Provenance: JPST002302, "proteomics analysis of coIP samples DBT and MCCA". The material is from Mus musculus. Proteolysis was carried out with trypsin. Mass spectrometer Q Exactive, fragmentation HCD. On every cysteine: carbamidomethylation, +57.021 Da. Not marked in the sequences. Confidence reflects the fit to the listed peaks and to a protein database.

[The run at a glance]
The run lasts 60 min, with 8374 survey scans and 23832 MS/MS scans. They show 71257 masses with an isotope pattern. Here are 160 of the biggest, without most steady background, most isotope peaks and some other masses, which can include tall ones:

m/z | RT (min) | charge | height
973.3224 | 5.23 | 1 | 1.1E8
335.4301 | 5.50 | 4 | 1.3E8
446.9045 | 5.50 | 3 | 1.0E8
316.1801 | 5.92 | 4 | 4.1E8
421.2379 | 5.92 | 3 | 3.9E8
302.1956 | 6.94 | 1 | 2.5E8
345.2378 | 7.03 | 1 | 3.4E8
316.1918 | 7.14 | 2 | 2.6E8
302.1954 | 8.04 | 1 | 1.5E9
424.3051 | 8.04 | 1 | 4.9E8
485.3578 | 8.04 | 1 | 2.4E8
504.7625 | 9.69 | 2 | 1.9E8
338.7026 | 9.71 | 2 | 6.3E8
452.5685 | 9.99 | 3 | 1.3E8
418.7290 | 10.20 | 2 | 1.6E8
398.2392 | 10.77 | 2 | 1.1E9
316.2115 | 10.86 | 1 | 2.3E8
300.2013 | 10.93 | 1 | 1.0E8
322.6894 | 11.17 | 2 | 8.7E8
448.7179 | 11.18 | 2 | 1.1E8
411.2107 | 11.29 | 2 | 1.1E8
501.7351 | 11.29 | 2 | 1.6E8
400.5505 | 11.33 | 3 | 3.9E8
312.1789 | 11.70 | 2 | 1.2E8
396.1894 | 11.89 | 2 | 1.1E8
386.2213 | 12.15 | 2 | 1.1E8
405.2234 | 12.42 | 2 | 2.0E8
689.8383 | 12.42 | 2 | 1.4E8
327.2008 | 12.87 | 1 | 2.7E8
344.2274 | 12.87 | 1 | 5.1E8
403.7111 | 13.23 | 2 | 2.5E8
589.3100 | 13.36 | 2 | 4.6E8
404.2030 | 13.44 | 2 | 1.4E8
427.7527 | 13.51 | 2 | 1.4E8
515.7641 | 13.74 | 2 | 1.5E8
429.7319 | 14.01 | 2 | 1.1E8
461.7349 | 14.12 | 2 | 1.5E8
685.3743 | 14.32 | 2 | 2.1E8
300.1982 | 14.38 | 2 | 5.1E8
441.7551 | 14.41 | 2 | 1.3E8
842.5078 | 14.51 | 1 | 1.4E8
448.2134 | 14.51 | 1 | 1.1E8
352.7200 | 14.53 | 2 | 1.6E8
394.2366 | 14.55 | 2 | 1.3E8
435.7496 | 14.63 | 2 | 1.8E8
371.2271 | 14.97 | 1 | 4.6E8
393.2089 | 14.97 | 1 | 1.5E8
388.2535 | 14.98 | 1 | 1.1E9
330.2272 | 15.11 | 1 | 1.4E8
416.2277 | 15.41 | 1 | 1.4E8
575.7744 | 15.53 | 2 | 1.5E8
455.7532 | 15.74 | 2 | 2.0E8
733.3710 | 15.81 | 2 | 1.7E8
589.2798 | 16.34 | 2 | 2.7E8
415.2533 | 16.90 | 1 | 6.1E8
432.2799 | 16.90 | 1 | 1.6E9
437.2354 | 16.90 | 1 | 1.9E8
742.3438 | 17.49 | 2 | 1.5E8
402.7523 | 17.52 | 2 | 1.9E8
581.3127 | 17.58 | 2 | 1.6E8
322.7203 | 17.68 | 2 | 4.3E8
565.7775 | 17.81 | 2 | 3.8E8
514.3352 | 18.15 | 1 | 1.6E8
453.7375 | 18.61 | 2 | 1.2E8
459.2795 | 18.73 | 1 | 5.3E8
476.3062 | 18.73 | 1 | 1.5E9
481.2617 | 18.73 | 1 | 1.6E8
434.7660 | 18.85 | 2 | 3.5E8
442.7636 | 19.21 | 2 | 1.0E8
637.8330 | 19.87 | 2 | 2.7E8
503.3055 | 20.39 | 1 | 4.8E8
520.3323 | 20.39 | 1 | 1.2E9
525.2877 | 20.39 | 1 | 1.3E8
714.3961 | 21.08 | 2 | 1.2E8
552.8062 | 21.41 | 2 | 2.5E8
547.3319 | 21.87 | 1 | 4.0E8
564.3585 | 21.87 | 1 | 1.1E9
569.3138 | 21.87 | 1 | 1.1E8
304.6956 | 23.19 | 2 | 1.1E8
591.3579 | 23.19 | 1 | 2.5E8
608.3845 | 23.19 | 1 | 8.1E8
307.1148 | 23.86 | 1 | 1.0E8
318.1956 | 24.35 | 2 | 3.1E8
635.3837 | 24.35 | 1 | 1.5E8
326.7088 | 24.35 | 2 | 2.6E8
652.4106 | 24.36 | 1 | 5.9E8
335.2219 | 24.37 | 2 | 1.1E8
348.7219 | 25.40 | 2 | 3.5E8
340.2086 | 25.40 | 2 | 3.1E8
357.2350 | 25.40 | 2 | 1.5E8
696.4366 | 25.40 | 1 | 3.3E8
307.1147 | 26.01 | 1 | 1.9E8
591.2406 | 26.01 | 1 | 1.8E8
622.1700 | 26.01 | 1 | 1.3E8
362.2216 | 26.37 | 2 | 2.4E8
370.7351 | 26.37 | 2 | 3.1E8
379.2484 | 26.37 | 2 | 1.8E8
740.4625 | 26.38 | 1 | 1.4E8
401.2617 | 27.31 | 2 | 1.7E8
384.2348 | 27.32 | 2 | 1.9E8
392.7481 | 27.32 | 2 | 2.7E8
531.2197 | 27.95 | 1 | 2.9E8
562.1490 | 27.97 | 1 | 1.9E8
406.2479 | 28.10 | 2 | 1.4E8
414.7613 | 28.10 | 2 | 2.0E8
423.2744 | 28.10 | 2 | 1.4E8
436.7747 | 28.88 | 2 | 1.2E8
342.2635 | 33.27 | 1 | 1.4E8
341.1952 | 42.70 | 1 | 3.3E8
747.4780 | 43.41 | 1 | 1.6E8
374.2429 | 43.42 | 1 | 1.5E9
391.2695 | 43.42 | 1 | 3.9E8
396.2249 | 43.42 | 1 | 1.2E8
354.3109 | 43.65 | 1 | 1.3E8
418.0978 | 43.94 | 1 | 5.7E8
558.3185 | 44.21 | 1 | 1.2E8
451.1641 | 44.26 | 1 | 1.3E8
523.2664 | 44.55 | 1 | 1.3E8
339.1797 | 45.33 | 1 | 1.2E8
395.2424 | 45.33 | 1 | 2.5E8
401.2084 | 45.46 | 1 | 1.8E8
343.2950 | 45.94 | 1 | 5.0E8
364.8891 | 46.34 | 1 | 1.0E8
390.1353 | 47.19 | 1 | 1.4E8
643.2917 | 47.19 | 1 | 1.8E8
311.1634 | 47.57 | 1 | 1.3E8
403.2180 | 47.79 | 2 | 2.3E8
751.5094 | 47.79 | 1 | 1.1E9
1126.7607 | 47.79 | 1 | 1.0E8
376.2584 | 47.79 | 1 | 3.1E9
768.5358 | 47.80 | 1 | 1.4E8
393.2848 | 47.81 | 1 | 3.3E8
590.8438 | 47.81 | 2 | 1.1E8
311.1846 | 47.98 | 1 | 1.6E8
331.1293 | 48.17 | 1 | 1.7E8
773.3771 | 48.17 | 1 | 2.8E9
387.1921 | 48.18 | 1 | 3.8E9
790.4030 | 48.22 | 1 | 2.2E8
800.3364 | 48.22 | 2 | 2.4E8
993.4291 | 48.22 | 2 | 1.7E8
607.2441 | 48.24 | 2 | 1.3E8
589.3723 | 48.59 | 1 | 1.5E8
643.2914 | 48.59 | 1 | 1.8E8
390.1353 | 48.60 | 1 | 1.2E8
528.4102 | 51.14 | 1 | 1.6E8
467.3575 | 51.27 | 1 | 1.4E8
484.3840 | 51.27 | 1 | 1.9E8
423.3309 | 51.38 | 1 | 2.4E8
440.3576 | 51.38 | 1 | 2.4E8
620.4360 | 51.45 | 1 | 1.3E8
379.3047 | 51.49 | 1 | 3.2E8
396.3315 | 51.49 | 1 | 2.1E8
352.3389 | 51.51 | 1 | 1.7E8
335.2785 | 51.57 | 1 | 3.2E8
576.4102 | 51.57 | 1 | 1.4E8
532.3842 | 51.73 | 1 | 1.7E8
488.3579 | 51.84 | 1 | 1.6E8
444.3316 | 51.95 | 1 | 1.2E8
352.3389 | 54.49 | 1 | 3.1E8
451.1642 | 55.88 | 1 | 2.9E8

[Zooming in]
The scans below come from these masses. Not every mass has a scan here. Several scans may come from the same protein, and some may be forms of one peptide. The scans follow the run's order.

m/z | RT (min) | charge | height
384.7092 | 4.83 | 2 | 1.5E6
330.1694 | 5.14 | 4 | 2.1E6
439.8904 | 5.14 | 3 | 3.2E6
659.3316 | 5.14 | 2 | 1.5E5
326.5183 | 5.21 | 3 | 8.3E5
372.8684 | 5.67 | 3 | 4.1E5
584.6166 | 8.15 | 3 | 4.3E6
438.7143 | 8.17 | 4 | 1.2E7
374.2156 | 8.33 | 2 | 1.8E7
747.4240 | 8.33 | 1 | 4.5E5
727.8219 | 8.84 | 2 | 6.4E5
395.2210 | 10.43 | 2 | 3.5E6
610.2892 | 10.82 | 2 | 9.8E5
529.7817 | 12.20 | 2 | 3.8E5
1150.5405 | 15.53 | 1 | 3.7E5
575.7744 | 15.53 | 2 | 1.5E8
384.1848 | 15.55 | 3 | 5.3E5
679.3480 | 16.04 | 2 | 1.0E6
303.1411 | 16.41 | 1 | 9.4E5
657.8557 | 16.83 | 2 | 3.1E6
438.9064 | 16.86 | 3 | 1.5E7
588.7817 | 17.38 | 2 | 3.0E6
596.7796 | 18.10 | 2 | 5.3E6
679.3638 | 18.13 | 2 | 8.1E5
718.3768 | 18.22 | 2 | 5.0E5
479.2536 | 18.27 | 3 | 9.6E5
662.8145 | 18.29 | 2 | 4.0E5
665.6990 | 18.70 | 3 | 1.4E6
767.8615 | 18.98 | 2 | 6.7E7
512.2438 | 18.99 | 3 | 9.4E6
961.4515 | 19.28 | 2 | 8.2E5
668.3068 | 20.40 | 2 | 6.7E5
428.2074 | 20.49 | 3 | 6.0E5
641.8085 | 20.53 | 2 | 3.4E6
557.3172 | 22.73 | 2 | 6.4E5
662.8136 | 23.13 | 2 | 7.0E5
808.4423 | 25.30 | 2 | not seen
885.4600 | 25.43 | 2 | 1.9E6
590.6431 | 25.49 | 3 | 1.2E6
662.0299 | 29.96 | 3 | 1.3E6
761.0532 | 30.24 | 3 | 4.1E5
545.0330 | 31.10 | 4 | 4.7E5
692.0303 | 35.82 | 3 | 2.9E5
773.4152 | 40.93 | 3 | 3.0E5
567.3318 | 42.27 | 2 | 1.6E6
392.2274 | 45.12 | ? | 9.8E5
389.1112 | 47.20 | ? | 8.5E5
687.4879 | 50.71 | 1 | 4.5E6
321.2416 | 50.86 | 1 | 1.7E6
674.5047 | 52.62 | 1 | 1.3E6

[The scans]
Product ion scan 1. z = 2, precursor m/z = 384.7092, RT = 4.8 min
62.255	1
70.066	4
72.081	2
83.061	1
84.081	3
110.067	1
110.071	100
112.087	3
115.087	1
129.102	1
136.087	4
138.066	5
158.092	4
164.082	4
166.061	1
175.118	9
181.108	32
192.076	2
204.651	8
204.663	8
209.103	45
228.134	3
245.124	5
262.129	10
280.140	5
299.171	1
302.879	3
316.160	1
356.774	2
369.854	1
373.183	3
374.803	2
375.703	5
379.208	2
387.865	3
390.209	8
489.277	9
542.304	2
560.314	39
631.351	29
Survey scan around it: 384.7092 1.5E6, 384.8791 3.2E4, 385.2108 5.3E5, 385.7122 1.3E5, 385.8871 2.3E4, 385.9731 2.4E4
Assignment: HAAVGASR
ID confidence: 99%
Other contenders: -
Marked peaks: 175.118 (y1); 390.209 (y4); 489.277 (y5); 560.314 (y6); 631.351 (y7); 209.103 (b2); 280.140 (b3); 379.208 (b4); 158.092 (y1-NH3); 245.124 (y2-NH3); 316.160 (y3-NH3); 373.183 (y4-NH3); 542.304 (y6-H2O); 262.129 (b3-H2O); 181.108 (a2); 375.703 (parent-H2O^2); 228.134 (AVG internal); 299.171 (AAVG internal); 72.081 (immonium V); 110.071 (immonium H); 112.087 (immonium R-NH3)

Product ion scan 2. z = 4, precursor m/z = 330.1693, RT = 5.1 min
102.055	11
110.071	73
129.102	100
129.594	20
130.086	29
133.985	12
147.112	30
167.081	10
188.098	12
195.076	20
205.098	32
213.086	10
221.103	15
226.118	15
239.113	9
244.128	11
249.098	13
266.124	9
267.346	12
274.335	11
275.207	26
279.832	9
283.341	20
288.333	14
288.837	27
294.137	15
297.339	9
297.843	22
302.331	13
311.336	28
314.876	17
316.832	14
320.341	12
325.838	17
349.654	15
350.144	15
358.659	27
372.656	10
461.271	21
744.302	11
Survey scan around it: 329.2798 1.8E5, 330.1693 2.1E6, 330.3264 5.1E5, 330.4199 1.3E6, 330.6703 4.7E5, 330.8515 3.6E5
Assignment: [Gln->pyro-Glu]-QETHQHLADKK
ID confidence: 90%
Other contenders: -
Marked peaks: 147.112 (y1); 275.207 (y2); 461.271 (y4); 744.302 (b6); 372.656 (b6^2); 129.102 (y1-H2O); 130.086 (y1-NH3); 129.594 (y2-NH3^2); 213.086 (a2); 102.055 (immonium E); 110.071 (immonium H)

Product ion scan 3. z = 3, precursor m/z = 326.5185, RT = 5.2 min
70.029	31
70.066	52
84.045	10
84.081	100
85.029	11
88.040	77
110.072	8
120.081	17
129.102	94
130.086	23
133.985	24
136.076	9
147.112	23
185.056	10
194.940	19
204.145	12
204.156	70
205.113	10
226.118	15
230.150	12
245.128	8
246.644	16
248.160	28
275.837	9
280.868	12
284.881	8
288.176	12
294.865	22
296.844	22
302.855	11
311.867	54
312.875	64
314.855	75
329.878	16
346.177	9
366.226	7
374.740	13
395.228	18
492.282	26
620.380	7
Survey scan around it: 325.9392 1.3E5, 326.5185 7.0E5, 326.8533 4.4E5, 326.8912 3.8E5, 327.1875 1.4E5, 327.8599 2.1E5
Assignment: DNKKPFTK
ID confidence: 99%
Other contenders: -
Marked peaks: 147.112 (y1); 248.160 (y2); 395.228 (y3); 492.282 (y4); 246.644 (y4^2); 620.380 (y5); 374.740 (y6^2); 288.176 (y7^3); 129.102 (y1-H2O); 130.086 (y1-NH3); 230.150 (y2-H2O); 366.226 (y6-NH3^2); 88.040 (a1); 346.177 (PFT internal); 70.066 (immonium P); 84.081 (immonium K-NH3); 120.081 (immonium F)

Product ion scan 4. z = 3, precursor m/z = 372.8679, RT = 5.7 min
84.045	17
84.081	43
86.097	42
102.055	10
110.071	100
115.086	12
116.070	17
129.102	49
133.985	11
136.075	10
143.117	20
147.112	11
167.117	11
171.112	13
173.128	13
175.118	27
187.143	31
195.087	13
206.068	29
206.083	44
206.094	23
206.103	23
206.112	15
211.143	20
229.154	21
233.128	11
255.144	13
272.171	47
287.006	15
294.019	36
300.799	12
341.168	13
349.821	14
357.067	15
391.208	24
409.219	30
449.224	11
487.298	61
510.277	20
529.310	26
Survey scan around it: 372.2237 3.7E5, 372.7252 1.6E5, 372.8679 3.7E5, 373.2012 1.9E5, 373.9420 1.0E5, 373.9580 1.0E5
Assignment: HGLTPTTHPR
ID confidence: 99%
Other contenders: -
Marked peaks: 175.118 (y1); 272.171 (y2); 510.277 (y4); 195.087 (b2); 409.219 (b4); 255.144 (y2-NH3); 391.208 (b4-H2O); 86.097 (immonium L/I); 110.071 (immonium H)

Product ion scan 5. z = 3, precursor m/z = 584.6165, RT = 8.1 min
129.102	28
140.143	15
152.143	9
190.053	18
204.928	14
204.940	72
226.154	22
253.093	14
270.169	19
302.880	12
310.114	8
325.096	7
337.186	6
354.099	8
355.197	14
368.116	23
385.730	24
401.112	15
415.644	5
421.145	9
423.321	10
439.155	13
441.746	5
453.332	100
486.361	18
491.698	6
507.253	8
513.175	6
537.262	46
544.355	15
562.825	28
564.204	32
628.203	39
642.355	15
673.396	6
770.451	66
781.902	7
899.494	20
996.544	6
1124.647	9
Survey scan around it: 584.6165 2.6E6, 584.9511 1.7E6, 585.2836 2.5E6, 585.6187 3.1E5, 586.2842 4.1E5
Assignment: [Acetyl]-M[Oxidation]EGHDPKEPEQLRK
ID confidence: 99%
Other contenders: -
Marked peaks: 544.355 (y4); 673.396 (y5); 770.451 (y6); 385.730 (y6^2); 899.494 (y7); 1124.647 (y9); 562.825 (y9^2); 781.902 (y13^2); 190.053 (b1); 513.175 (b4); 628.203 (b5); 491.698 (b8^2); 129.102 (y1-H2O); 564.204 (b5-CH4SO); 310.114 (GHD internal); 337.186 (PKE-H2O internal); 355.197 (PKE internal); 439.155 (EGHD internal)

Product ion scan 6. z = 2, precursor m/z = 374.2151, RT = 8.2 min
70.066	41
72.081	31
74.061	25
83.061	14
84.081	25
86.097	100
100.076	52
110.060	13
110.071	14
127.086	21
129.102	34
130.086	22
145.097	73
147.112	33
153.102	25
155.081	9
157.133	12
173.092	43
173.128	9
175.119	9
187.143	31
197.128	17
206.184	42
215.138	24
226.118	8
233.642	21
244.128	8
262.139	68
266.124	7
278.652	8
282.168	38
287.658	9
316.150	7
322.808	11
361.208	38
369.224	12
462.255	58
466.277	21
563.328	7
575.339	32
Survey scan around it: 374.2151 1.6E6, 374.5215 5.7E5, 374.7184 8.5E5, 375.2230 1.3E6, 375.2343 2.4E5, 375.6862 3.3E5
Assignment: ATLTVDK
ID confidence: 99%
Other contenders: -
Marked peaks: 147.112 (y1); 262.139 (y2); 361.208 (y3); 462.255 (y4); 575.339 (y5); 173.092 (b2); 129.102 (y1-H2O); 130.086 (y1-NH3); 244.128 (y2-H2O); 155.081 (b2-H2O); 145.097 (a2); 187.143 (TL-CO internal); 197.128 (TL-H2O internal); 215.138 (TL internal); 316.150 (TVD internal); 72.081 (immonium V); 74.061 (immonium T); 84.081 (immonium K-NH3); 86.097 (immonium L/I)

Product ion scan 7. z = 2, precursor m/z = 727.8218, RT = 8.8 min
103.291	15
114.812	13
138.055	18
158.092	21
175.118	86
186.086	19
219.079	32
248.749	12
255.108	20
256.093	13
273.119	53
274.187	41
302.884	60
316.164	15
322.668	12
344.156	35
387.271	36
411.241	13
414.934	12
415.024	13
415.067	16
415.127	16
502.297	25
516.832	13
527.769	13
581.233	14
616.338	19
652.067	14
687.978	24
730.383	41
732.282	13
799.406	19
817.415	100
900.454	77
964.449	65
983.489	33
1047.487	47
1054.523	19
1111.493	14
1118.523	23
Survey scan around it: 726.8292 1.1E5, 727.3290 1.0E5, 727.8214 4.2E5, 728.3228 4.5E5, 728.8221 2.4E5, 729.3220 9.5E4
Assignment: ASNAM[Oxidation]M[Oxidation]SNNDLVR
ID confidence: 99%
Other contenders: -
Marked peaks: 175.118 (y1); 274.187 (y2); 387.271 (y3); 502.297 (y4); 616.338 (y5); 730.383 (y6); 817.415 (y7); 964.449 (y8); 1111.493 (y9); 273.119 (b3); 344.156 (b4); 158.092 (y1-NH3); 799.406 (y7-H2O); 900.454 (y8-CH4SO); 1047.487 (y9-CH4SO); 1118.523 (y10-CH4SO); 255.108 (b3-H2O); 256.093 (b3-NH3); 186.086 (NA internal); 219.079 (AM[Oxidation] internal)

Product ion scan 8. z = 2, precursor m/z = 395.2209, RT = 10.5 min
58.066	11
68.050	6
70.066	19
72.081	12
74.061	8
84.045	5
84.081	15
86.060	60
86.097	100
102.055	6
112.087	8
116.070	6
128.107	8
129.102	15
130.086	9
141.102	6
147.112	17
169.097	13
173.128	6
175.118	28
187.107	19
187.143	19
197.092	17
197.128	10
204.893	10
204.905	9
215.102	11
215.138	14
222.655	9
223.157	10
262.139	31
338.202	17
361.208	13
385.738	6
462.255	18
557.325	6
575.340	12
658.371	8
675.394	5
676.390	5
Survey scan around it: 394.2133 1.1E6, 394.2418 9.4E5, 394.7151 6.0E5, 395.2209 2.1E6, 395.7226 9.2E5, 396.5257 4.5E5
Compared with scan 6, this peptide measures about 42.01 Da heavier. The peaks in common include scan 6's y1, y2, y3, y4 and y5. Shifted by that mass: scan 6's b2 to 215.102.
Assignment: [Acetyl]-ATLTVDK
ID confidence: 85%
Other contenders: something else 15%
Marked peaks: 147.112 (y1); 262.139 (y2); 361.208 (y3); 462.255 (y4); 575.340 (y5); 676.390 (y6); 215.102 (b2); 129.102 (y1-H2O); 130.086 (y1-NH3); 557.325 (y5-H2O); 658.371 (y6-H2O); 197.092 (b2-H2O); 86.060 (a1); 187.107 (a2); 187.143 (TL-CO internal); 197.128 (TL-H2O internal); 215.138 (TL internal); 72.081 (immonium V); 74.061 (immonium T); 84.081 (immonium K-NH3); 86.097 (immonium L/I)

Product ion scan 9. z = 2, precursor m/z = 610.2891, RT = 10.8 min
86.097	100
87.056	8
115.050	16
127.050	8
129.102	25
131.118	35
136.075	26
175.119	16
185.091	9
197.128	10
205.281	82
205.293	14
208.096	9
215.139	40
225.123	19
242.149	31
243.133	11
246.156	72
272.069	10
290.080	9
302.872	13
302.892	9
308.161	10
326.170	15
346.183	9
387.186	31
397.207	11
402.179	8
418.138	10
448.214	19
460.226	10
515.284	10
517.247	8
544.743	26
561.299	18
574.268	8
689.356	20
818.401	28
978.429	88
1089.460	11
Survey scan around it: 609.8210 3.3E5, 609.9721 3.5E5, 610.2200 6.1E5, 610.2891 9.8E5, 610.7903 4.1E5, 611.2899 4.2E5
Assignment: IQCEQLSDAR
ID confidence: 99%
Other contenders: -
Marked peaks: 175.119 (y1); 246.156 (y2); 448.214 (y4); 561.299 (y5); 689.356 (y6); 818.401 (y7); 978.429 (y8); 242.149 (b2); 402.179 (b3); 1089.460 (y9-NH3); 544.743 (y9-H2O^2); 225.123 (b2-NH3); 272.069 (CE-H2O internal); 290.080 (CE internal); 387.186 (LSDA internal); 418.138 (QCE internal); 86.097 (immonium L/I)

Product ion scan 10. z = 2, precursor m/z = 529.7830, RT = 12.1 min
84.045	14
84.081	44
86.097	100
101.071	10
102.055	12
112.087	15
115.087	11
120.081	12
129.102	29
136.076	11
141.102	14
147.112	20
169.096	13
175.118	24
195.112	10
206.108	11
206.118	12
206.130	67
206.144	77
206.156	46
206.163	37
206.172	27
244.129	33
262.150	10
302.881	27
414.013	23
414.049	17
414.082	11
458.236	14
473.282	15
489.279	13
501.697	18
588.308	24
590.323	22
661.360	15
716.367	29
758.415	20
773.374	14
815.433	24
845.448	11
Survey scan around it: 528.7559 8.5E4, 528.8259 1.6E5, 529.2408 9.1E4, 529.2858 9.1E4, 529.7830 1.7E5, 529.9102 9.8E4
Assignment: SGVVQN[Deamidated]IGQR
ID confidence: 95%
Other contenders: -
Marked peaks: 175.118 (y1); 473.282 (y4); 588.308 (y5); 716.367 (y6); 815.433 (y7); 244.129 (b3); 84.045 (immonium Q-NH3); 86.097 (immonium L/I); 101.071 (immonium Q); 112.087 (immonium R-NH3)

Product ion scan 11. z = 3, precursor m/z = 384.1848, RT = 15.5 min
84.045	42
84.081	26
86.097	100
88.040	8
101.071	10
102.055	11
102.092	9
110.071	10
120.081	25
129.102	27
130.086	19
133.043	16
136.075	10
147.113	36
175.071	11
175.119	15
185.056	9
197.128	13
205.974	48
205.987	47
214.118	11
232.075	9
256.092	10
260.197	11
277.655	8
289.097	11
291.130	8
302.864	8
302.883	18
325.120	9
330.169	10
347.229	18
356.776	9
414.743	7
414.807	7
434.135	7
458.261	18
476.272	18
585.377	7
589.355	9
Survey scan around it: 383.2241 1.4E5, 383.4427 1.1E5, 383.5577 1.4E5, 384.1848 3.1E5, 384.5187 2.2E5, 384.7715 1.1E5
Assignment: DSACQLESLK
ID confidence: 99%
Other contenders: -
Marked peaks: 147.113 (y1); 260.197 (y2); 347.229 (y3); 476.272 (y4); 589.355 (y5); 434.135 (b4); 129.102 (y1-H2O); 130.086 (y1-NH3); 458.261 (y4-H2O); 185.056 (b2-H2O); 256.092 (b3-H2O); 88.040 (a1); 175.071 (a2); 84.045 (immonium E-H2O); 84.081 (immonium K-NH3); 86.097 (immonium L/I); 101.071 (immonium Q); 102.055 (immonium E); 133.043 (immonium C(cam))

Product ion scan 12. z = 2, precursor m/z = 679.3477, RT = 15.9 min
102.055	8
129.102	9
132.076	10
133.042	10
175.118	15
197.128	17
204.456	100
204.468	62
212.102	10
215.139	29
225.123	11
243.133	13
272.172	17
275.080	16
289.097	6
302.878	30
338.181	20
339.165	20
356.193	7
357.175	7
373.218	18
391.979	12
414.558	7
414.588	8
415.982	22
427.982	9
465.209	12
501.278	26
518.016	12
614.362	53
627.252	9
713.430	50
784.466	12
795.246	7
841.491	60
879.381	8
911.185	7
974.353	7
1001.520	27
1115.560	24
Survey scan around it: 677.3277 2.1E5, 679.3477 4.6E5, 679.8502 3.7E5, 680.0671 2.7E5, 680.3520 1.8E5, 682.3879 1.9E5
Assignment: ELNCGAVIQTPR
ID confidence: 99%
Other contenders: -
Marked peaks: 175.118 (y1); 272.172 (y2); 373.218 (y3); 501.278 (y4); 614.362 (y5); 713.430 (y6); 784.466 (y7); 841.491 (y8); 1001.520 (y9); 1115.560 (y10); 243.133 (b2); 357.175 (b3); 356.193 (y3-NH3); 225.123 (b2-H2O); 339.165 (b3-H2O); 627.252 (b6-H2O); 102.055 (a1); 215.139 (a2); 275.080 (NC internal); 289.097 (CGA internal); 133.042 (immonium C(cam))

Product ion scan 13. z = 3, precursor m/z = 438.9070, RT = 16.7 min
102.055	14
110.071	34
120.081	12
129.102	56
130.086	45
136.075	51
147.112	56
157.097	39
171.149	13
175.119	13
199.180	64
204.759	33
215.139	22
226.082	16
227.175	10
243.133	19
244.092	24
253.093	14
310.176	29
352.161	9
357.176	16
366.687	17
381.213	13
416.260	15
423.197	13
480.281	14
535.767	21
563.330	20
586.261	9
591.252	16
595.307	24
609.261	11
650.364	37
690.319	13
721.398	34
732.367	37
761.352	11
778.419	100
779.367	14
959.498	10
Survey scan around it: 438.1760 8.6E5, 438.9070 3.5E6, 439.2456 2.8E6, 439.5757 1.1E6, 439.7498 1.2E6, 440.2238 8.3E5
Assignment: IIENLHDVAYK
ID confidence: 99%
Other contenders: -
Marked peaks: 147.112 (y1); 310.176 (y2); 381.213 (y3); 480.281 (y4); 595.307 (y5); 732.367 (y6); 366.687 (y6^2); 959.498 (y8); 227.175 (b2); 129.102 (y1-H2O); 130.086 (y1-NH3); 535.767 (y9-H2O^2); 199.180 (a2); 215.139 (IE-CO internal); 226.082 (EN-H2O internal); 243.133 (IE internal); 244.092 (EN internal); 253.093 (HD internal); 352.161 (HDV internal); 357.176 (IEN internal); 423.197 (HDVA internal); 102.055 (immonium E); 110.071 (immonium H); 136.075 (immonium Y)

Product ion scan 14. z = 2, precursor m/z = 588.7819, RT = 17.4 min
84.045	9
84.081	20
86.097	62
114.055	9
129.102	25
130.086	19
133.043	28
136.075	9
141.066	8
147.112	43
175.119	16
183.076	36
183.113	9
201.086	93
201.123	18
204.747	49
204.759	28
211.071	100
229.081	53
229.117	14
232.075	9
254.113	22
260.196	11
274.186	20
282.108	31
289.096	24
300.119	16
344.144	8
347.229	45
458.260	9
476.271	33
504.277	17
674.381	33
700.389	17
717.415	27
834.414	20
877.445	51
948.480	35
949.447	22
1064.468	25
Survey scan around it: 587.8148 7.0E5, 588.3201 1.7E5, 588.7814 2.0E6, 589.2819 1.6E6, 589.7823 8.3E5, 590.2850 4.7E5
Compared with scan 11, the neutral mass is about 26.02 Da heavier. Recurring here: scan 11's y1, y2, y3 and y4.
Assignment: [Delta:H(2)C(2)]-DSACQLESLK
ID confidence: 85%
Other contenders: something else 15%
Marked peaks: 147.112 (y1); 260.196 (y2); 347.229 (y3); 476.271 (y4); 717.415 (y6); 877.445 (y7); 948.480 (y8); 229.081 (b2); 300.119 (b3); 129.102 (y1-H2O); 130.086 (y1-NH3); 458.260 (y4-H2O); 700.389 (y6-NH3); 211.071 (b2-H2O); 282.108 (b3-H2O); 114.055 (a1); 201.086 (a2); 183.113 (SL-H2O internal); 201.123 (SL internal); 232.075 (AC internal); 289.096 (CQ internal); 84.045 (immonium E-H2O); 84.081 (immonium K-NH3); 86.097 (immonium L/I); 133.043 (immonium C(cam))

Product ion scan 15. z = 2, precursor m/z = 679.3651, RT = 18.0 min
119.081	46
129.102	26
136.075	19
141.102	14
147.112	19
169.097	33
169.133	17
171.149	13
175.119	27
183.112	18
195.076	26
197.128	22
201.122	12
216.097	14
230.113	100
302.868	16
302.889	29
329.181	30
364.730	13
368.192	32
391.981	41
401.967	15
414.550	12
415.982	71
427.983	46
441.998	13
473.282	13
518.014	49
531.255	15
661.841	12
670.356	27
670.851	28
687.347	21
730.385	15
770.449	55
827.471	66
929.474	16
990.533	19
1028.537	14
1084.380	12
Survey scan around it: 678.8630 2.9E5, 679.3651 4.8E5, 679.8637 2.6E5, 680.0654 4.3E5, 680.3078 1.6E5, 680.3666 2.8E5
Assignment: [Delta:H(2)C(2)]-LGGNYGPTVAVQR
ID confidence: 85%
Other contenders: something else 15%
Marked peaks: 175.119 (y1); 473.282 (y4); 770.449 (y7); 827.471 (y8); 990.533 (y9); 197.128 (b2); 368.192 (b4); 531.255 (b5); 169.133 (a2); 670.356 (parent-H2O^2); 670.851 (parent-NH3^2); 136.075 (immonium Y)

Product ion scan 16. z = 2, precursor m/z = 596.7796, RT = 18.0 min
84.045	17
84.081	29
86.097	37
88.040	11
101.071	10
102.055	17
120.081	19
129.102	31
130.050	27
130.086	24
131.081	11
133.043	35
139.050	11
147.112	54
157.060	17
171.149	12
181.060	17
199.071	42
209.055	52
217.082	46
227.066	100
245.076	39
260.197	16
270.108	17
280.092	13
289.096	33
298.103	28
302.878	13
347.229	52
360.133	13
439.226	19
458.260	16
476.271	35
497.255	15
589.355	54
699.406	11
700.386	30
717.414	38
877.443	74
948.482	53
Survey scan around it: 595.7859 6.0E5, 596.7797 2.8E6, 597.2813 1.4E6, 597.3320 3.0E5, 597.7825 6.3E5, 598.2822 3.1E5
Compared with scan 11, this peptide measures about 42.01 Da heavier. Shared peaks include that scan's y1, y2, y3, y4 and y5.
Assignment: [Acetyl]-DSACQLESLK
ID confidence: 85%
Other contenders: something else 15%
Marked peaks: 147.112 (y1); 260.197 (y2); 347.229 (y3); 476.271 (y4); 589.355 (y5); 717.414 (y6); 877.443 (y7); 439.226 (y7^2); 948.482 (y8); 245.076 (b2); 129.102 (y1-H2O); 130.086 (y1-NH3); 458.260 (y4-H2O); 699.406 (y6-H2O); 700.386 (y6-NH3); 227.066 (b2-H2O); 298.103 (b3-H2O); 130.050 (a1); 217.082 (a2); 289.096 (CQ internal); 360.133 (ACQ internal); 84.045 (immonium E-H2O); 84.081 (immonium K-NH3); 86.097 (immonium L/I); 88.040 (immonium D); 101.071 (immonium Q); 102.055 (immonium E); 133.043 (immonium C(cam))

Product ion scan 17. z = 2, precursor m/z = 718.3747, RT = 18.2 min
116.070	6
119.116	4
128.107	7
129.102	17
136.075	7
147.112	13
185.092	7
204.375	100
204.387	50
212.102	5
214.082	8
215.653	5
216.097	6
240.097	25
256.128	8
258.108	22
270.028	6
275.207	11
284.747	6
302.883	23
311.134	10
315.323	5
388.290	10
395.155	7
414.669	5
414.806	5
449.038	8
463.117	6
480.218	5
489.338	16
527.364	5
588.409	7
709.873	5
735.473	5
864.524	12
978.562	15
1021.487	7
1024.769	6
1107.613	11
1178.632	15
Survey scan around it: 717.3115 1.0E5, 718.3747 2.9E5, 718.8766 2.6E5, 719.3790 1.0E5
Assignment: PCAENEFVTLKK
ID confidence: 90%
Other contenders: -
Marked peaks: 147.112 (y1); 275.207 (y2); 388.290 (y3); 489.338 (y4); 588.409 (y5); 735.473 (y6); 864.524 (y7); 978.562 (y8); 1107.613 (y9); 1178.632 (y10); 129.102 (y1-H2O)

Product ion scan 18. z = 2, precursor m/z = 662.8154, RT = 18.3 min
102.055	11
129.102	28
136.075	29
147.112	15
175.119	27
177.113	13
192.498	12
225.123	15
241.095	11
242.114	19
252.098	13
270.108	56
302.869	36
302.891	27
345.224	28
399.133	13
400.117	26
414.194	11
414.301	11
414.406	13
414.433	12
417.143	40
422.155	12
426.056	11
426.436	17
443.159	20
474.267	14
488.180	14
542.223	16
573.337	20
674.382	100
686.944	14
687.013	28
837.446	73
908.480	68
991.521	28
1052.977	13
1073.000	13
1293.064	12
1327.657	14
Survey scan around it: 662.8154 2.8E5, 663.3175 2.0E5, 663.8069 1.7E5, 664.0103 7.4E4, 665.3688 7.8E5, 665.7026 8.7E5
Assignment: [Delta:H(2)C(2)]-ENM[Oxidation]AYTVEGIR
ID confidence: 85%
Other contenders: something else 15%
Marked peaks: 175.119 (y1); 345.224 (y3); 474.267 (y4); 573.337 (y5); 674.382 (y6); 837.446 (y7); 908.480 (y8); 270.108 (b2); 417.143 (b3); 488.180 (b4); 991.521 (y9-CH4SO); 252.098 (b2-H2O); 399.133 (b3-H2O); 400.117 (b3-NH3); 242.114 (a2); 102.055 (immonium E); 136.075 (immonium Y)

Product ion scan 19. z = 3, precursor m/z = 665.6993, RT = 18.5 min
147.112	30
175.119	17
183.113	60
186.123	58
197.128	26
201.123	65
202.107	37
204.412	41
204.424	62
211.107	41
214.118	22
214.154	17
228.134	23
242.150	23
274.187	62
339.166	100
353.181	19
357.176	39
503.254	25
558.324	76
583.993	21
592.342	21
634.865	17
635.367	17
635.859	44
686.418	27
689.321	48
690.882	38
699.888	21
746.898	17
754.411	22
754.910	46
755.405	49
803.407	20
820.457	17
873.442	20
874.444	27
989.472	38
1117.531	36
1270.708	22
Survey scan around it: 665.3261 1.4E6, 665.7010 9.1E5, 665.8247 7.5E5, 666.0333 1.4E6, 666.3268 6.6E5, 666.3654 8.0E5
Assignment: QVQLQQSGAELVRPGASVK
ID confidence: 60%
Other contenders: EVQLQESGPELVKPGASVK 25%
Marked peaks, assuming the first: 147.112 (y1); 558.324 (y6); 592.342 (y12^2); 1270.708 (y13); 635.859 (y13^2); 699.888 (y14^2); 820.457 (y16^2); 228.134 (b2); 690.882 (y14-H2O^2); 754.910 (y15-H2O^2); 755.405 (y15-NH3^2); 211.107 (b2-NH3); 339.166 (b3-NH3)

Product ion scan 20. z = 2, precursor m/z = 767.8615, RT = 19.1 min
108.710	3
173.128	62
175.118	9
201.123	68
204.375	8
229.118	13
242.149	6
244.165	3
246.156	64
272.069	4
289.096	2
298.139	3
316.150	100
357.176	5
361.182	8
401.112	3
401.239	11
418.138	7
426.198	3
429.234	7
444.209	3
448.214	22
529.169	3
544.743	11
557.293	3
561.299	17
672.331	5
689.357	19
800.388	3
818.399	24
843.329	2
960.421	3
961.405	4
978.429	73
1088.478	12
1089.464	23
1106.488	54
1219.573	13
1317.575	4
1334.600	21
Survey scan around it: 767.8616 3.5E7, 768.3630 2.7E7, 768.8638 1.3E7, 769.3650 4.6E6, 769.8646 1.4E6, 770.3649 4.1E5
Relative to scan 9, this peptide measures about 315.14 Da heavier. Shared peaks include scan 9's y1, y2, y4, y5, y6, y7 and y8. Shifted by that mass: that scan's b2 to 557.293 (b5 here).
Assignment: SLDIQCEQLSDAR
ID confidence: 99%
Other contenders: -
Marked peaks: 175.118 (y1); 246.156 (y2); 361.182 (y3); 448.214 (y4); 561.299 (y5); 689.357 (y6); 818.399 (y7); 978.429 (y8); 1106.488 (y9); 1219.573 (y10); 1334.600 (y11); 201.123 (b2); 316.150 (b3); 429.234 (b4); 557.293 (b5); 672.331 (y6-NH3); 800.388 (y7-H2O); 960.421 (y8-H2O); 961.405 (y8-NH3); 1088.478 (y9-H2O); 1089.464 (y9-NH3); 544.743 (y9-H2O^2); 1317.575 (y11-NH3); 298.139 (b3-H2O); 173.128 (a2); 401.239 (a4); 229.118 (LD internal); 242.149 (IQ internal); 289.096 (QC internal); 357.176 (DIQ internal); 418.138 (QCE internal); 444.209 (QLSD internal)

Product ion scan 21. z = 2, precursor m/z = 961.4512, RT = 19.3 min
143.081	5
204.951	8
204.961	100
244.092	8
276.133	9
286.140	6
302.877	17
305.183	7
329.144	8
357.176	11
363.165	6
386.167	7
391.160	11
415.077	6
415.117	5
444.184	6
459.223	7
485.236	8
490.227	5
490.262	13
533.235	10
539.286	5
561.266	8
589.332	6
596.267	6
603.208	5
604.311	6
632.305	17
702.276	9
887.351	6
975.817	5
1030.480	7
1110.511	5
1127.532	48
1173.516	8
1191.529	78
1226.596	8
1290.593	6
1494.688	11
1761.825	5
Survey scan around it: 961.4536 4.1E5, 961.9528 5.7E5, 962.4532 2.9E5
Assignment: AAVDAGFVPN[Deamidated]DM[Oxidation]QVGQTGK
ID confidence: 65%
Other contenders: AAVDAGFVPNDM[Oxidation]Q[Deamidated]VGQTGK 30%
Marked peaks, assuming the first: 305.183 (y3); 490.262 (y5); 589.332 (y6); 490.227 (y9^2); 1191.529 (y11); 596.267 (y11^2); 1290.593 (y12); 1494.688 (y14); 143.081 (b2); 357.176 (b4); 485.236 (b6); 632.305 (b7); 1030.480 (y10-CH4SO); 1127.532 (y11-CH4SO); 1173.516 (y11-H2O); 1226.596 (y12-CH4SO); 1761.825 (y17-H2O); 604.311 (a7); 244.092 (DAG internal); 276.133 (AGF internal); 286.140 (AVD internal); 391.160 (DAGF internal); 459.223 (FVPN[Deamidated] internal); 603.208 (PN[Deamidated]DM[Oxidation]Q internal); 702.276 (PN[Deamidated]DM[Oxidation]QV internal)

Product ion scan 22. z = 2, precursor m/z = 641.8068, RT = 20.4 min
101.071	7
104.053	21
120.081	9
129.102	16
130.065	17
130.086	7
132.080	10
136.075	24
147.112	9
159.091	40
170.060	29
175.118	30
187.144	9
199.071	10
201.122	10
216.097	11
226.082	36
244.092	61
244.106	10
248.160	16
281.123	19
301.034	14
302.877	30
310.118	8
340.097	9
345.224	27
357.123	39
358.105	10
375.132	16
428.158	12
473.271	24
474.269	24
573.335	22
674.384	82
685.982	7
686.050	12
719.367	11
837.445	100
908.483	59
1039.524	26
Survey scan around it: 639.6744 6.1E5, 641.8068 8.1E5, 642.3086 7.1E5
Relative to scan 18, this peptide measures about 42.02 Da lighter. Shared peaks include scan 18's y1, y3, y4, y5, y6, y7 and y8. Shifted by that mass: that scan's b3 to 375.132.
Assignment: ENMAYTVEGIR
ID confidence: 99%
Other contenders: -
Marked peaks: 175.118 (y1); 345.224 (y3); 474.269 (y4); 573.335 (y5); 674.384 (y6); 837.445 (y7); 908.483 (y8); 1039.524 (y9); 244.092 (b2); 375.132 (b3); 226.082 (b2-H2O); 357.123 (b3-H2O); 358.105 (b3-NH3); 428.158 (b4-H2O); 216.097 (a2); 201.122 (TV internal); 104.053 (immonium M); 136.075 (immonium Y)

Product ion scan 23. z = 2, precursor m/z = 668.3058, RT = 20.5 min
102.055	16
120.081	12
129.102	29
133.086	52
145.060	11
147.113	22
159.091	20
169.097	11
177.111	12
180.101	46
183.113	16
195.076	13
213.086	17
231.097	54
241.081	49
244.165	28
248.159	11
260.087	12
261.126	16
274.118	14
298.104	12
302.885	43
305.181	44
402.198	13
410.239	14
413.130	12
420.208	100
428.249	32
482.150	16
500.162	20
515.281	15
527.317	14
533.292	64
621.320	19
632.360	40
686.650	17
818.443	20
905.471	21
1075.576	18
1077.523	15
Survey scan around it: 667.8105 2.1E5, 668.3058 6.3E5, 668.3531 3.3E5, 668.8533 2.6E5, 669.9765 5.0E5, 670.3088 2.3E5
Assignment: EEGDSWVLN[Deamidated]GTK
ID confidence: 99%
Other contenders: -
Marked peaks: 147.113 (y1); 248.159 (y2); 305.181 (y3); 420.208 (y4); 533.292 (y5); 632.360 (y6); 818.443 (y7); 905.471 (y8); 1077.523 (y10); 129.102 (y1-H2O); 402.198 (y4-H2O); 515.281 (y5-H2O); 241.081 (b2-H2O); 298.104 (b3-H2O); 413.130 (b4-H2O); 500.162 (b5-H2O); 102.055 (a1); 231.097 (a2); 260.087 (GDS internal); 274.118 (SW internal); 159.091 (immonium W)

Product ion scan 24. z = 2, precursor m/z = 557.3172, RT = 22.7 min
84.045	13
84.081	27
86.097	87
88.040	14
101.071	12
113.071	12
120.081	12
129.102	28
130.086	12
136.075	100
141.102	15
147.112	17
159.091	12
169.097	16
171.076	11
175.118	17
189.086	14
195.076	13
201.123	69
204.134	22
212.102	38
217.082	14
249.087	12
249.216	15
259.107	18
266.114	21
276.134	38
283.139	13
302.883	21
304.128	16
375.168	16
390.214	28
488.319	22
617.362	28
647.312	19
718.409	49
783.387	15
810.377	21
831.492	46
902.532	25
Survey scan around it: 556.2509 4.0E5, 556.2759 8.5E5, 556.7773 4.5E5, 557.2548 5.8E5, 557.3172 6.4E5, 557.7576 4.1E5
Assignment: NPALTELSLR
ID confidence: 99%
Other contenders: -
Marked peaks: 175.118 (y1); 488.319 (y4); 617.362 (y5); 718.409 (y6); 831.492 (y7); 902.532 (y8); 212.102 (b2); 283.139 (b3); 195.076 (b2-NH3); 266.114 (b3-NH3); 84.045 (immonium E-H2O); 86.097 (immonium L/I)

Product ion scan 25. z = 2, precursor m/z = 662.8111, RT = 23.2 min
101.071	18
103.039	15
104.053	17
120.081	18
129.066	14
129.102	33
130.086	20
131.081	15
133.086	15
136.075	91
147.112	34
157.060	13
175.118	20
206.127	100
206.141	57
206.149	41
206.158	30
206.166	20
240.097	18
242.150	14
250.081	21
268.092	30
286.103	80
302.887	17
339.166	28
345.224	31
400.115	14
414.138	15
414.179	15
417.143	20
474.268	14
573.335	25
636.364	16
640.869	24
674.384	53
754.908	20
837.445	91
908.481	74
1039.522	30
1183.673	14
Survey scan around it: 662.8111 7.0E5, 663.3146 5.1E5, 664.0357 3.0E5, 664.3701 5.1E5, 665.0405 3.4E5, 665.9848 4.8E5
Against scan 22, the neutral mass is about 42.01 Da heavier. The peaks in common include scan 22's y1, y3, y4, y5, y6, y7, y8 and y9. Moved by the same mass: that scan's b2 to 286.103, b3 to 417.143.
Assignment: [Acetyl]-ENMAYTVEGIR
ID confidence: 85%
Other contenders: something else 15%
Marked peaks: 175.118 (y1); 345.224 (y3); 474.268 (y4); 573.335 (y5); 674.384 (y6); 837.445 (y7); 908.481 (y8); 1039.522 (y9); 286.103 (b2); 417.143 (b3); 268.092 (b2-H2O); 400.115 (b3-NH3); 104.053 (immonium M); 136.075 (immonium Y)

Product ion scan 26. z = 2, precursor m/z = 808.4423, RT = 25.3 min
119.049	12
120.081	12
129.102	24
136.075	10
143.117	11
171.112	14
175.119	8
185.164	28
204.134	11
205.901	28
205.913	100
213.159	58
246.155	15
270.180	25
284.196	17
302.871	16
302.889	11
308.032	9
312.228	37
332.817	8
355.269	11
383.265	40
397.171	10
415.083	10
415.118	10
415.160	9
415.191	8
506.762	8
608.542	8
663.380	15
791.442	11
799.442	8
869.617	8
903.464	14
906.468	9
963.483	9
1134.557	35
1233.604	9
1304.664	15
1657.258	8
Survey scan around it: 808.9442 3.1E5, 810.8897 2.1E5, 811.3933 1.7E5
Assignment: VLVAVGNGN[Deamidated]GAAGFAIGK
ID confidence: 98%
Other contenders: -
Marked peaks: 204.134 (y2); 663.380 (y7); 791.442 (y9); 906.468 (y10); 963.483 (y11); 1134.557 (y13); 1304.664 (y15); 213.159 (b2); 312.228 (b3); 383.265 (b4); 129.102 (y1-H2O); 185.164 (a2); 355.269 (a4); 799.442 (parent-H2O^2); 143.117 (VA-CO internal); 171.112 (VA internal); 270.180 (VAV internal); 284.196 (LVA internal); 120.081 (immonium F)

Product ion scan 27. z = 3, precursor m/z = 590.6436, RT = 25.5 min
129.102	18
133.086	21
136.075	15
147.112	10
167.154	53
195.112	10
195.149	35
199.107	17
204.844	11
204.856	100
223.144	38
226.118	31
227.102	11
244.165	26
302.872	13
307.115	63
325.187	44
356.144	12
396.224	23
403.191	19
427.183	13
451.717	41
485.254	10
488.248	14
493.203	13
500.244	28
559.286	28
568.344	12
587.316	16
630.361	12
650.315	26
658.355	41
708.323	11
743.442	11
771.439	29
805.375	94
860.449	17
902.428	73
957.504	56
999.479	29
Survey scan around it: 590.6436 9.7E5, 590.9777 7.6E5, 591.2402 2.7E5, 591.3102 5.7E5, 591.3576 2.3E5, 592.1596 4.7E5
Assignment: APQVYVLPPPAEEMTK
ID confidence: 99%
Other contenders: -
Marked peaks: 147.112 (y1); 708.323 (y6); 805.375 (y7); 403.191 (y7^2); 902.428 (y8); 451.717 (y8^2); 999.479 (y9); 500.244 (y9^2); 396.224 (b4); 559.286 (b5); 658.355 (b6); 771.439 (b7); 129.102 (y1-H2O); 630.361 (a6); 743.442 (a7); 325.187 (PQV internal); 427.183 (PAEE internal); 488.248 (PQVY internal); 587.316 (PQVYV internal); 136.075 (immonium Y)

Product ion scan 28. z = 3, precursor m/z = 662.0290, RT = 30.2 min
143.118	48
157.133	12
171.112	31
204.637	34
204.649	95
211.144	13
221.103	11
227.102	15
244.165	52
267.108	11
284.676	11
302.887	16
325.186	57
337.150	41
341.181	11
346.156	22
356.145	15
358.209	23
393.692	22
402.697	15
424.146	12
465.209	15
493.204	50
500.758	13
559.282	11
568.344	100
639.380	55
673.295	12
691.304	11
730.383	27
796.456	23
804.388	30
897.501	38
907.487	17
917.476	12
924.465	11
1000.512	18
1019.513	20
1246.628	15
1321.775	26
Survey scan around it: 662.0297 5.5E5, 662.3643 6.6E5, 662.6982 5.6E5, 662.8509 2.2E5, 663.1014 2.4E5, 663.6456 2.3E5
Assignment: VAPEEHPVLLTETPLNPK
ID confidence: 40%
Other contenders: something else 60%
Marked peaks: 244.165 (y2); 358.209 (y3); 568.344 (y5); 284.676 (y5^2); 1321.775 (y12); 907.487 (y16^2); 171.112 (b2); 341.181 (y3-NH3); 143.118 (a2); 325.186 (PLN internal); 356.145 (PEE internal); 493.204 (PEEH internal)

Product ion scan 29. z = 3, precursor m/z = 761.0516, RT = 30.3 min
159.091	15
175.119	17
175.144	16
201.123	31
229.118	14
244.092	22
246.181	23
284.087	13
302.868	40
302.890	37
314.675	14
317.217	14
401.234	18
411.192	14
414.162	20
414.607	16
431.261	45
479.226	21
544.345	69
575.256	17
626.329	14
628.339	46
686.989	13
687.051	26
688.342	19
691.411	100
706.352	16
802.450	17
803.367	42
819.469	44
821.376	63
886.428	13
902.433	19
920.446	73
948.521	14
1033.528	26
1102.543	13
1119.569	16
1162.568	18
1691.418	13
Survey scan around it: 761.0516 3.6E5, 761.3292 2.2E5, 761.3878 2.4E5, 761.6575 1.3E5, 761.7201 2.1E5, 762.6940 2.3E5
Assignment: none found

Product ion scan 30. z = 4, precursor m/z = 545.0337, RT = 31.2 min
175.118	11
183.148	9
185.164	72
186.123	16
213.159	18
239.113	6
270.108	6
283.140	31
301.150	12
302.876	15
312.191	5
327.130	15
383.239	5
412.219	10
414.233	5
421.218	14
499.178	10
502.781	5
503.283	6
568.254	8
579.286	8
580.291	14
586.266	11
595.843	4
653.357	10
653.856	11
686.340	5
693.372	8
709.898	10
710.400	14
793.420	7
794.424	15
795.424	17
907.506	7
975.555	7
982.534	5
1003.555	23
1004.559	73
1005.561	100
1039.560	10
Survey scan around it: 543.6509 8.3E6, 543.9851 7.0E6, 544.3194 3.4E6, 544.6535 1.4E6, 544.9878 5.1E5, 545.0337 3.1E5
Assignment: HTVTM[Oxidation]IPGDGIGPELM[Oxidation]LHVK
ID confidence: 90%
Other contenders: -
Marked peaks: 383.239 (y3); 982.534 (y8); 1039.560 (y9); 580.291 (y16^3); 239.113 (b2); 586.266 (b5); 975.555 (y9-CH4SO); 421.218 (b4-H2O); 568.254 (b5-H2O)

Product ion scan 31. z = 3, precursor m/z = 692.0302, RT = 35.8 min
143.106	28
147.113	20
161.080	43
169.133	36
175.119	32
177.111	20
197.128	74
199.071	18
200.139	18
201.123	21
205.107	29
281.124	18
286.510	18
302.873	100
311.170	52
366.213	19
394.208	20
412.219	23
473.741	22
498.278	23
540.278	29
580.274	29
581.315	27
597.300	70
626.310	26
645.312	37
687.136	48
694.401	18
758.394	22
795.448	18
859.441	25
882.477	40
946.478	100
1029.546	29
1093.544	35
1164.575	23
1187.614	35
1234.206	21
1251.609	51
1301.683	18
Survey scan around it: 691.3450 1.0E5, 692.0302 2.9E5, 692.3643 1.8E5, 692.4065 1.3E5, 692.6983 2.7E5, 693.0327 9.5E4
Assignment: [Delta:H(2)C(2)]-LGNTQGIISAFSTIM[Oxidation]SVHR
ID confidence: 90%
Other contenders: -
Marked peaks: 175.119 (y1); 498.278 (y4); 645.312 (y5); 758.394 (y6); 859.441 (y7); 946.478 (y8); 473.741 (y8^2); 1093.544 (y9); 1164.575 (y10); 1251.609 (y11); 626.310 (y11^2); 197.128 (b2); 311.170 (b3); 412.219 (b4); 540.278 (b5); 597.300 (b6); 581.315 (y5-CH4SO); 694.401 (y6-CH4SO); 795.448 (y7-CH4SO); 882.477 (y8-CH4SO); 1029.546 (y9-CH4SO); 1187.614 (y11-CH4SO); 394.208 (b4-H2O); 580.274 (b6-NH3); 169.133 (a2); 201.123 (IS internal)

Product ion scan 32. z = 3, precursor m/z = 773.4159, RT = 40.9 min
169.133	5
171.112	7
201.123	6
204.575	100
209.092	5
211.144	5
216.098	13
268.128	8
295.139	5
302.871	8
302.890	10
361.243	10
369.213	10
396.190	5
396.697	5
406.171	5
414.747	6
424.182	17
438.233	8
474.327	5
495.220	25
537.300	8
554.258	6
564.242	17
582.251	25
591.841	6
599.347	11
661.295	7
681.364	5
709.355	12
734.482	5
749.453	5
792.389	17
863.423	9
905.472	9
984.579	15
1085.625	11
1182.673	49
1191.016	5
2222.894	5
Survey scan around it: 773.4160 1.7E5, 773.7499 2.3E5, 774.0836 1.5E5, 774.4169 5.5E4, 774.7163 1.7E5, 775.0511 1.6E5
Assignment: [Gln->pyro-Glu]-QPSQASPLASSVPTSYFLLTLK
ID confidence: 99%
Other contenders: -
Marked peaks: 361.243 (y3); 474.327 (y4); 734.482 (y6); 984.579 (y8); 1085.625 (y9); 1182.673 (y10); 591.841 (y10^2); 209.092 (b2); 424.182 (b4); 495.220 (b5); 582.251 (b6); 792.389 (b8); 863.423 (b9); 406.171 (b4-H2O); 564.242 (b6-H2O); 661.295 (b7-H2O); 268.128 (a3); 396.190 (a4); 554.258 (a6); 211.144 (PL internal); 216.098 (SQ internal); 369.213 (ASPL internal); 709.355 (PTSYFL internal)

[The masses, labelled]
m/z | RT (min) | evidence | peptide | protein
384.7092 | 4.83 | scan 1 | HAAVGASR | Etfa
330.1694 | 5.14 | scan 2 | [Gln->pyro-Glu]-QETHQHLADKK | Mrps5
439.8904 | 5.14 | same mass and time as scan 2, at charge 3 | [Gln->pyro-Glu]-QETHQHLADKK | Mrps5
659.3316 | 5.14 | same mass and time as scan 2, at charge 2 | [Gln->pyro-Glu]-QETHQHLADKK | Mrps5
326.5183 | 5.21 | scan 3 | DNKKPFTK | Acads
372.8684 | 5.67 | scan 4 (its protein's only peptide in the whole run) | HGLTPTTHPR | Mlip (or a close relative) (rests on one peptide)
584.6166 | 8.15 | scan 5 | [Acetyl]-M[Oxidation]EGHDPKEPEQLRK | a variant or close relative of Hnrnpa3
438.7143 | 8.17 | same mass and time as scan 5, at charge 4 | [Acetyl]-M[Oxidation]EGHDPKEPEQLRK | a variant or close relative of Hnrnpa3
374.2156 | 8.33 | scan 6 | ATLTVDK | Igh (or a close relative)
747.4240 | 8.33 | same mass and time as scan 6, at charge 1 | ATLTVDK | Igh (or a close relative)
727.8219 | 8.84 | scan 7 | ASNAM[Oxidation]M[Oxidation]SNNDLVR | Tmod1
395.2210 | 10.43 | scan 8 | [Acetyl]-ATLTVDK | Igh (or a close relative)
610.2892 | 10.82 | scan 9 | IQCEQLSDAR | Rnh1
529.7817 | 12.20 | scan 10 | SGVVQN[Deamidated]IGQR | Mrps5
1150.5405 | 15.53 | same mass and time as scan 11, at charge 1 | DSACQLESLK | Rnh1
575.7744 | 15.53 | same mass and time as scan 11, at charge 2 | DSACQLESLK | Rnh1
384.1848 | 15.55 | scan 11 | DSACQLESLK | Rnh1
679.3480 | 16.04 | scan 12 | ELNCGAVIQTPR | Cd5l
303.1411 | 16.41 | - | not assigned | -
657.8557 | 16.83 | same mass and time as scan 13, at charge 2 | IIENLHDVAYK | Uqcrc2
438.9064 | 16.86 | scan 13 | IIENLHDVAYK | Uqcrc2
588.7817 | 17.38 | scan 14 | [Delta:H(2)C(2)]-DSACQLESLK | Rnh1
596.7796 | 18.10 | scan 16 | [Acetyl]-DSACQLESLK | Rnh1
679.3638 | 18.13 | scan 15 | [Delta:H(2)C(2)]-LGGNYGPTVAVQR | Bcat2
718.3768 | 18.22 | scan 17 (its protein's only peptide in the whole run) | PCAENEFVTLKK | Krt82 (or a close relative), a contaminant (rests on one peptide)
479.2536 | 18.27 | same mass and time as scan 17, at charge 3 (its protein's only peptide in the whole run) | PCAENEFVTLKK | Krt82 (or a close relative), a contaminant (rests on one peptide)
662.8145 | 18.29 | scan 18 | [Delta:H(2)C(2)]-ENM[Oxidation]AYTVEGIR | Uqcrc2
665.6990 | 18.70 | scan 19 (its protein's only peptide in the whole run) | QVQLQQSGAELVRPGASVK (uncertain) | Ighv1-23, if the peptide is right (rests on one peptide)
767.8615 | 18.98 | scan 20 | SLDIQCEQLSDAR | Rnh1
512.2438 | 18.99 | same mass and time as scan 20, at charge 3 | SLDIQCEQLSDAR | Rnh1
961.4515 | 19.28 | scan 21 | AAVDAGFVPN[Deamidated]DM[Oxidation]QVGQTGK (site uncertain) | Etfa
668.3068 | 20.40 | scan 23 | EEGDSWVLN[Deamidated]GTK | Acads
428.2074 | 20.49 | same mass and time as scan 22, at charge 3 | ENMAYTVEGIR | Uqcrc2
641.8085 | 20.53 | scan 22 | ENMAYTVEGIR | Uqcrc2
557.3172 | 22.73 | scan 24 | NPALTELSLR | Rnh1
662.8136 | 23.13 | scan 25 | [Acetyl]-ENMAYTVEGIR | Uqcrc2
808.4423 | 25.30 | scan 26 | VLVAVGNGN[Deamidated]GAAGFAIGK | Mrps5
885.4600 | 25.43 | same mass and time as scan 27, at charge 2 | APQVYVLPPPAEEMTK | Ig-like domain-containing protein (Q9D8L4)
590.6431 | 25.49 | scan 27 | APQVYVLPPPAEEMTK | Ig-like domain-containing protein (Q9D8L4)
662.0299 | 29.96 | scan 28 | VAPEEHPVLLTETPLNPK (only a guess) | -
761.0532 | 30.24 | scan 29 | not assigned | -
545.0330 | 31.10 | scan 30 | HTVTM[Oxidation]IPGDGIGPELM[Oxidation]LHVK | Idh3g
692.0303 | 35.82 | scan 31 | [Delta:H(2)C(2)]-LGNTQGIISAFSTIM[Oxidation]SVHR | Atp5po
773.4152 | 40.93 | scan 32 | [Gln->pyro-Glu]-QPSQASPLASSVPTSYFLLTLK | Inpp5k
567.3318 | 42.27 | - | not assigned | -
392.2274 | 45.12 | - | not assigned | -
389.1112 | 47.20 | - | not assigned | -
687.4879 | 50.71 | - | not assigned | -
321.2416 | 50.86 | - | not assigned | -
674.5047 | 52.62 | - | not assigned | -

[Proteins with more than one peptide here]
- Scans 1 and 21: 2 peptides of Electron transfer flavoprotein subunit alpha, mitochondrial (Etfa, Q99LC5). These scans cover residues 242-268 of its 333 residues.
- Scans 2, 10 and 26: 3 peptides of Small ribosomal subunit protein uS5m (Mrps5, Q99N87). These scans cover residues 153-162, 245-262 and 358-368 of its 432 residues.
- Scans 3 and 23: 2 peptides of Short-chain specific acyl-CoA dehydrogenase, mitochondrial (Acads, Q07417). These scans cover residues 172-183 and 336-343 of its 412 residues.
- Scans 9, 11, 14, 16, 20 and 24: 4 peptides of Ribonuclease inhibitor (Rnh1, Q91VI7). These scans cover residues 2-14, 50-59 and 191-200 of its 456 residues.
- Scans 13, 18, 22 and 25: 2 peptides of Cytochrome b-c1 complex subunit 2, mitochondrial (Uqcrc2, Q9DB77). These scans cover residues 117-127 and 173-183 of its 453 residues.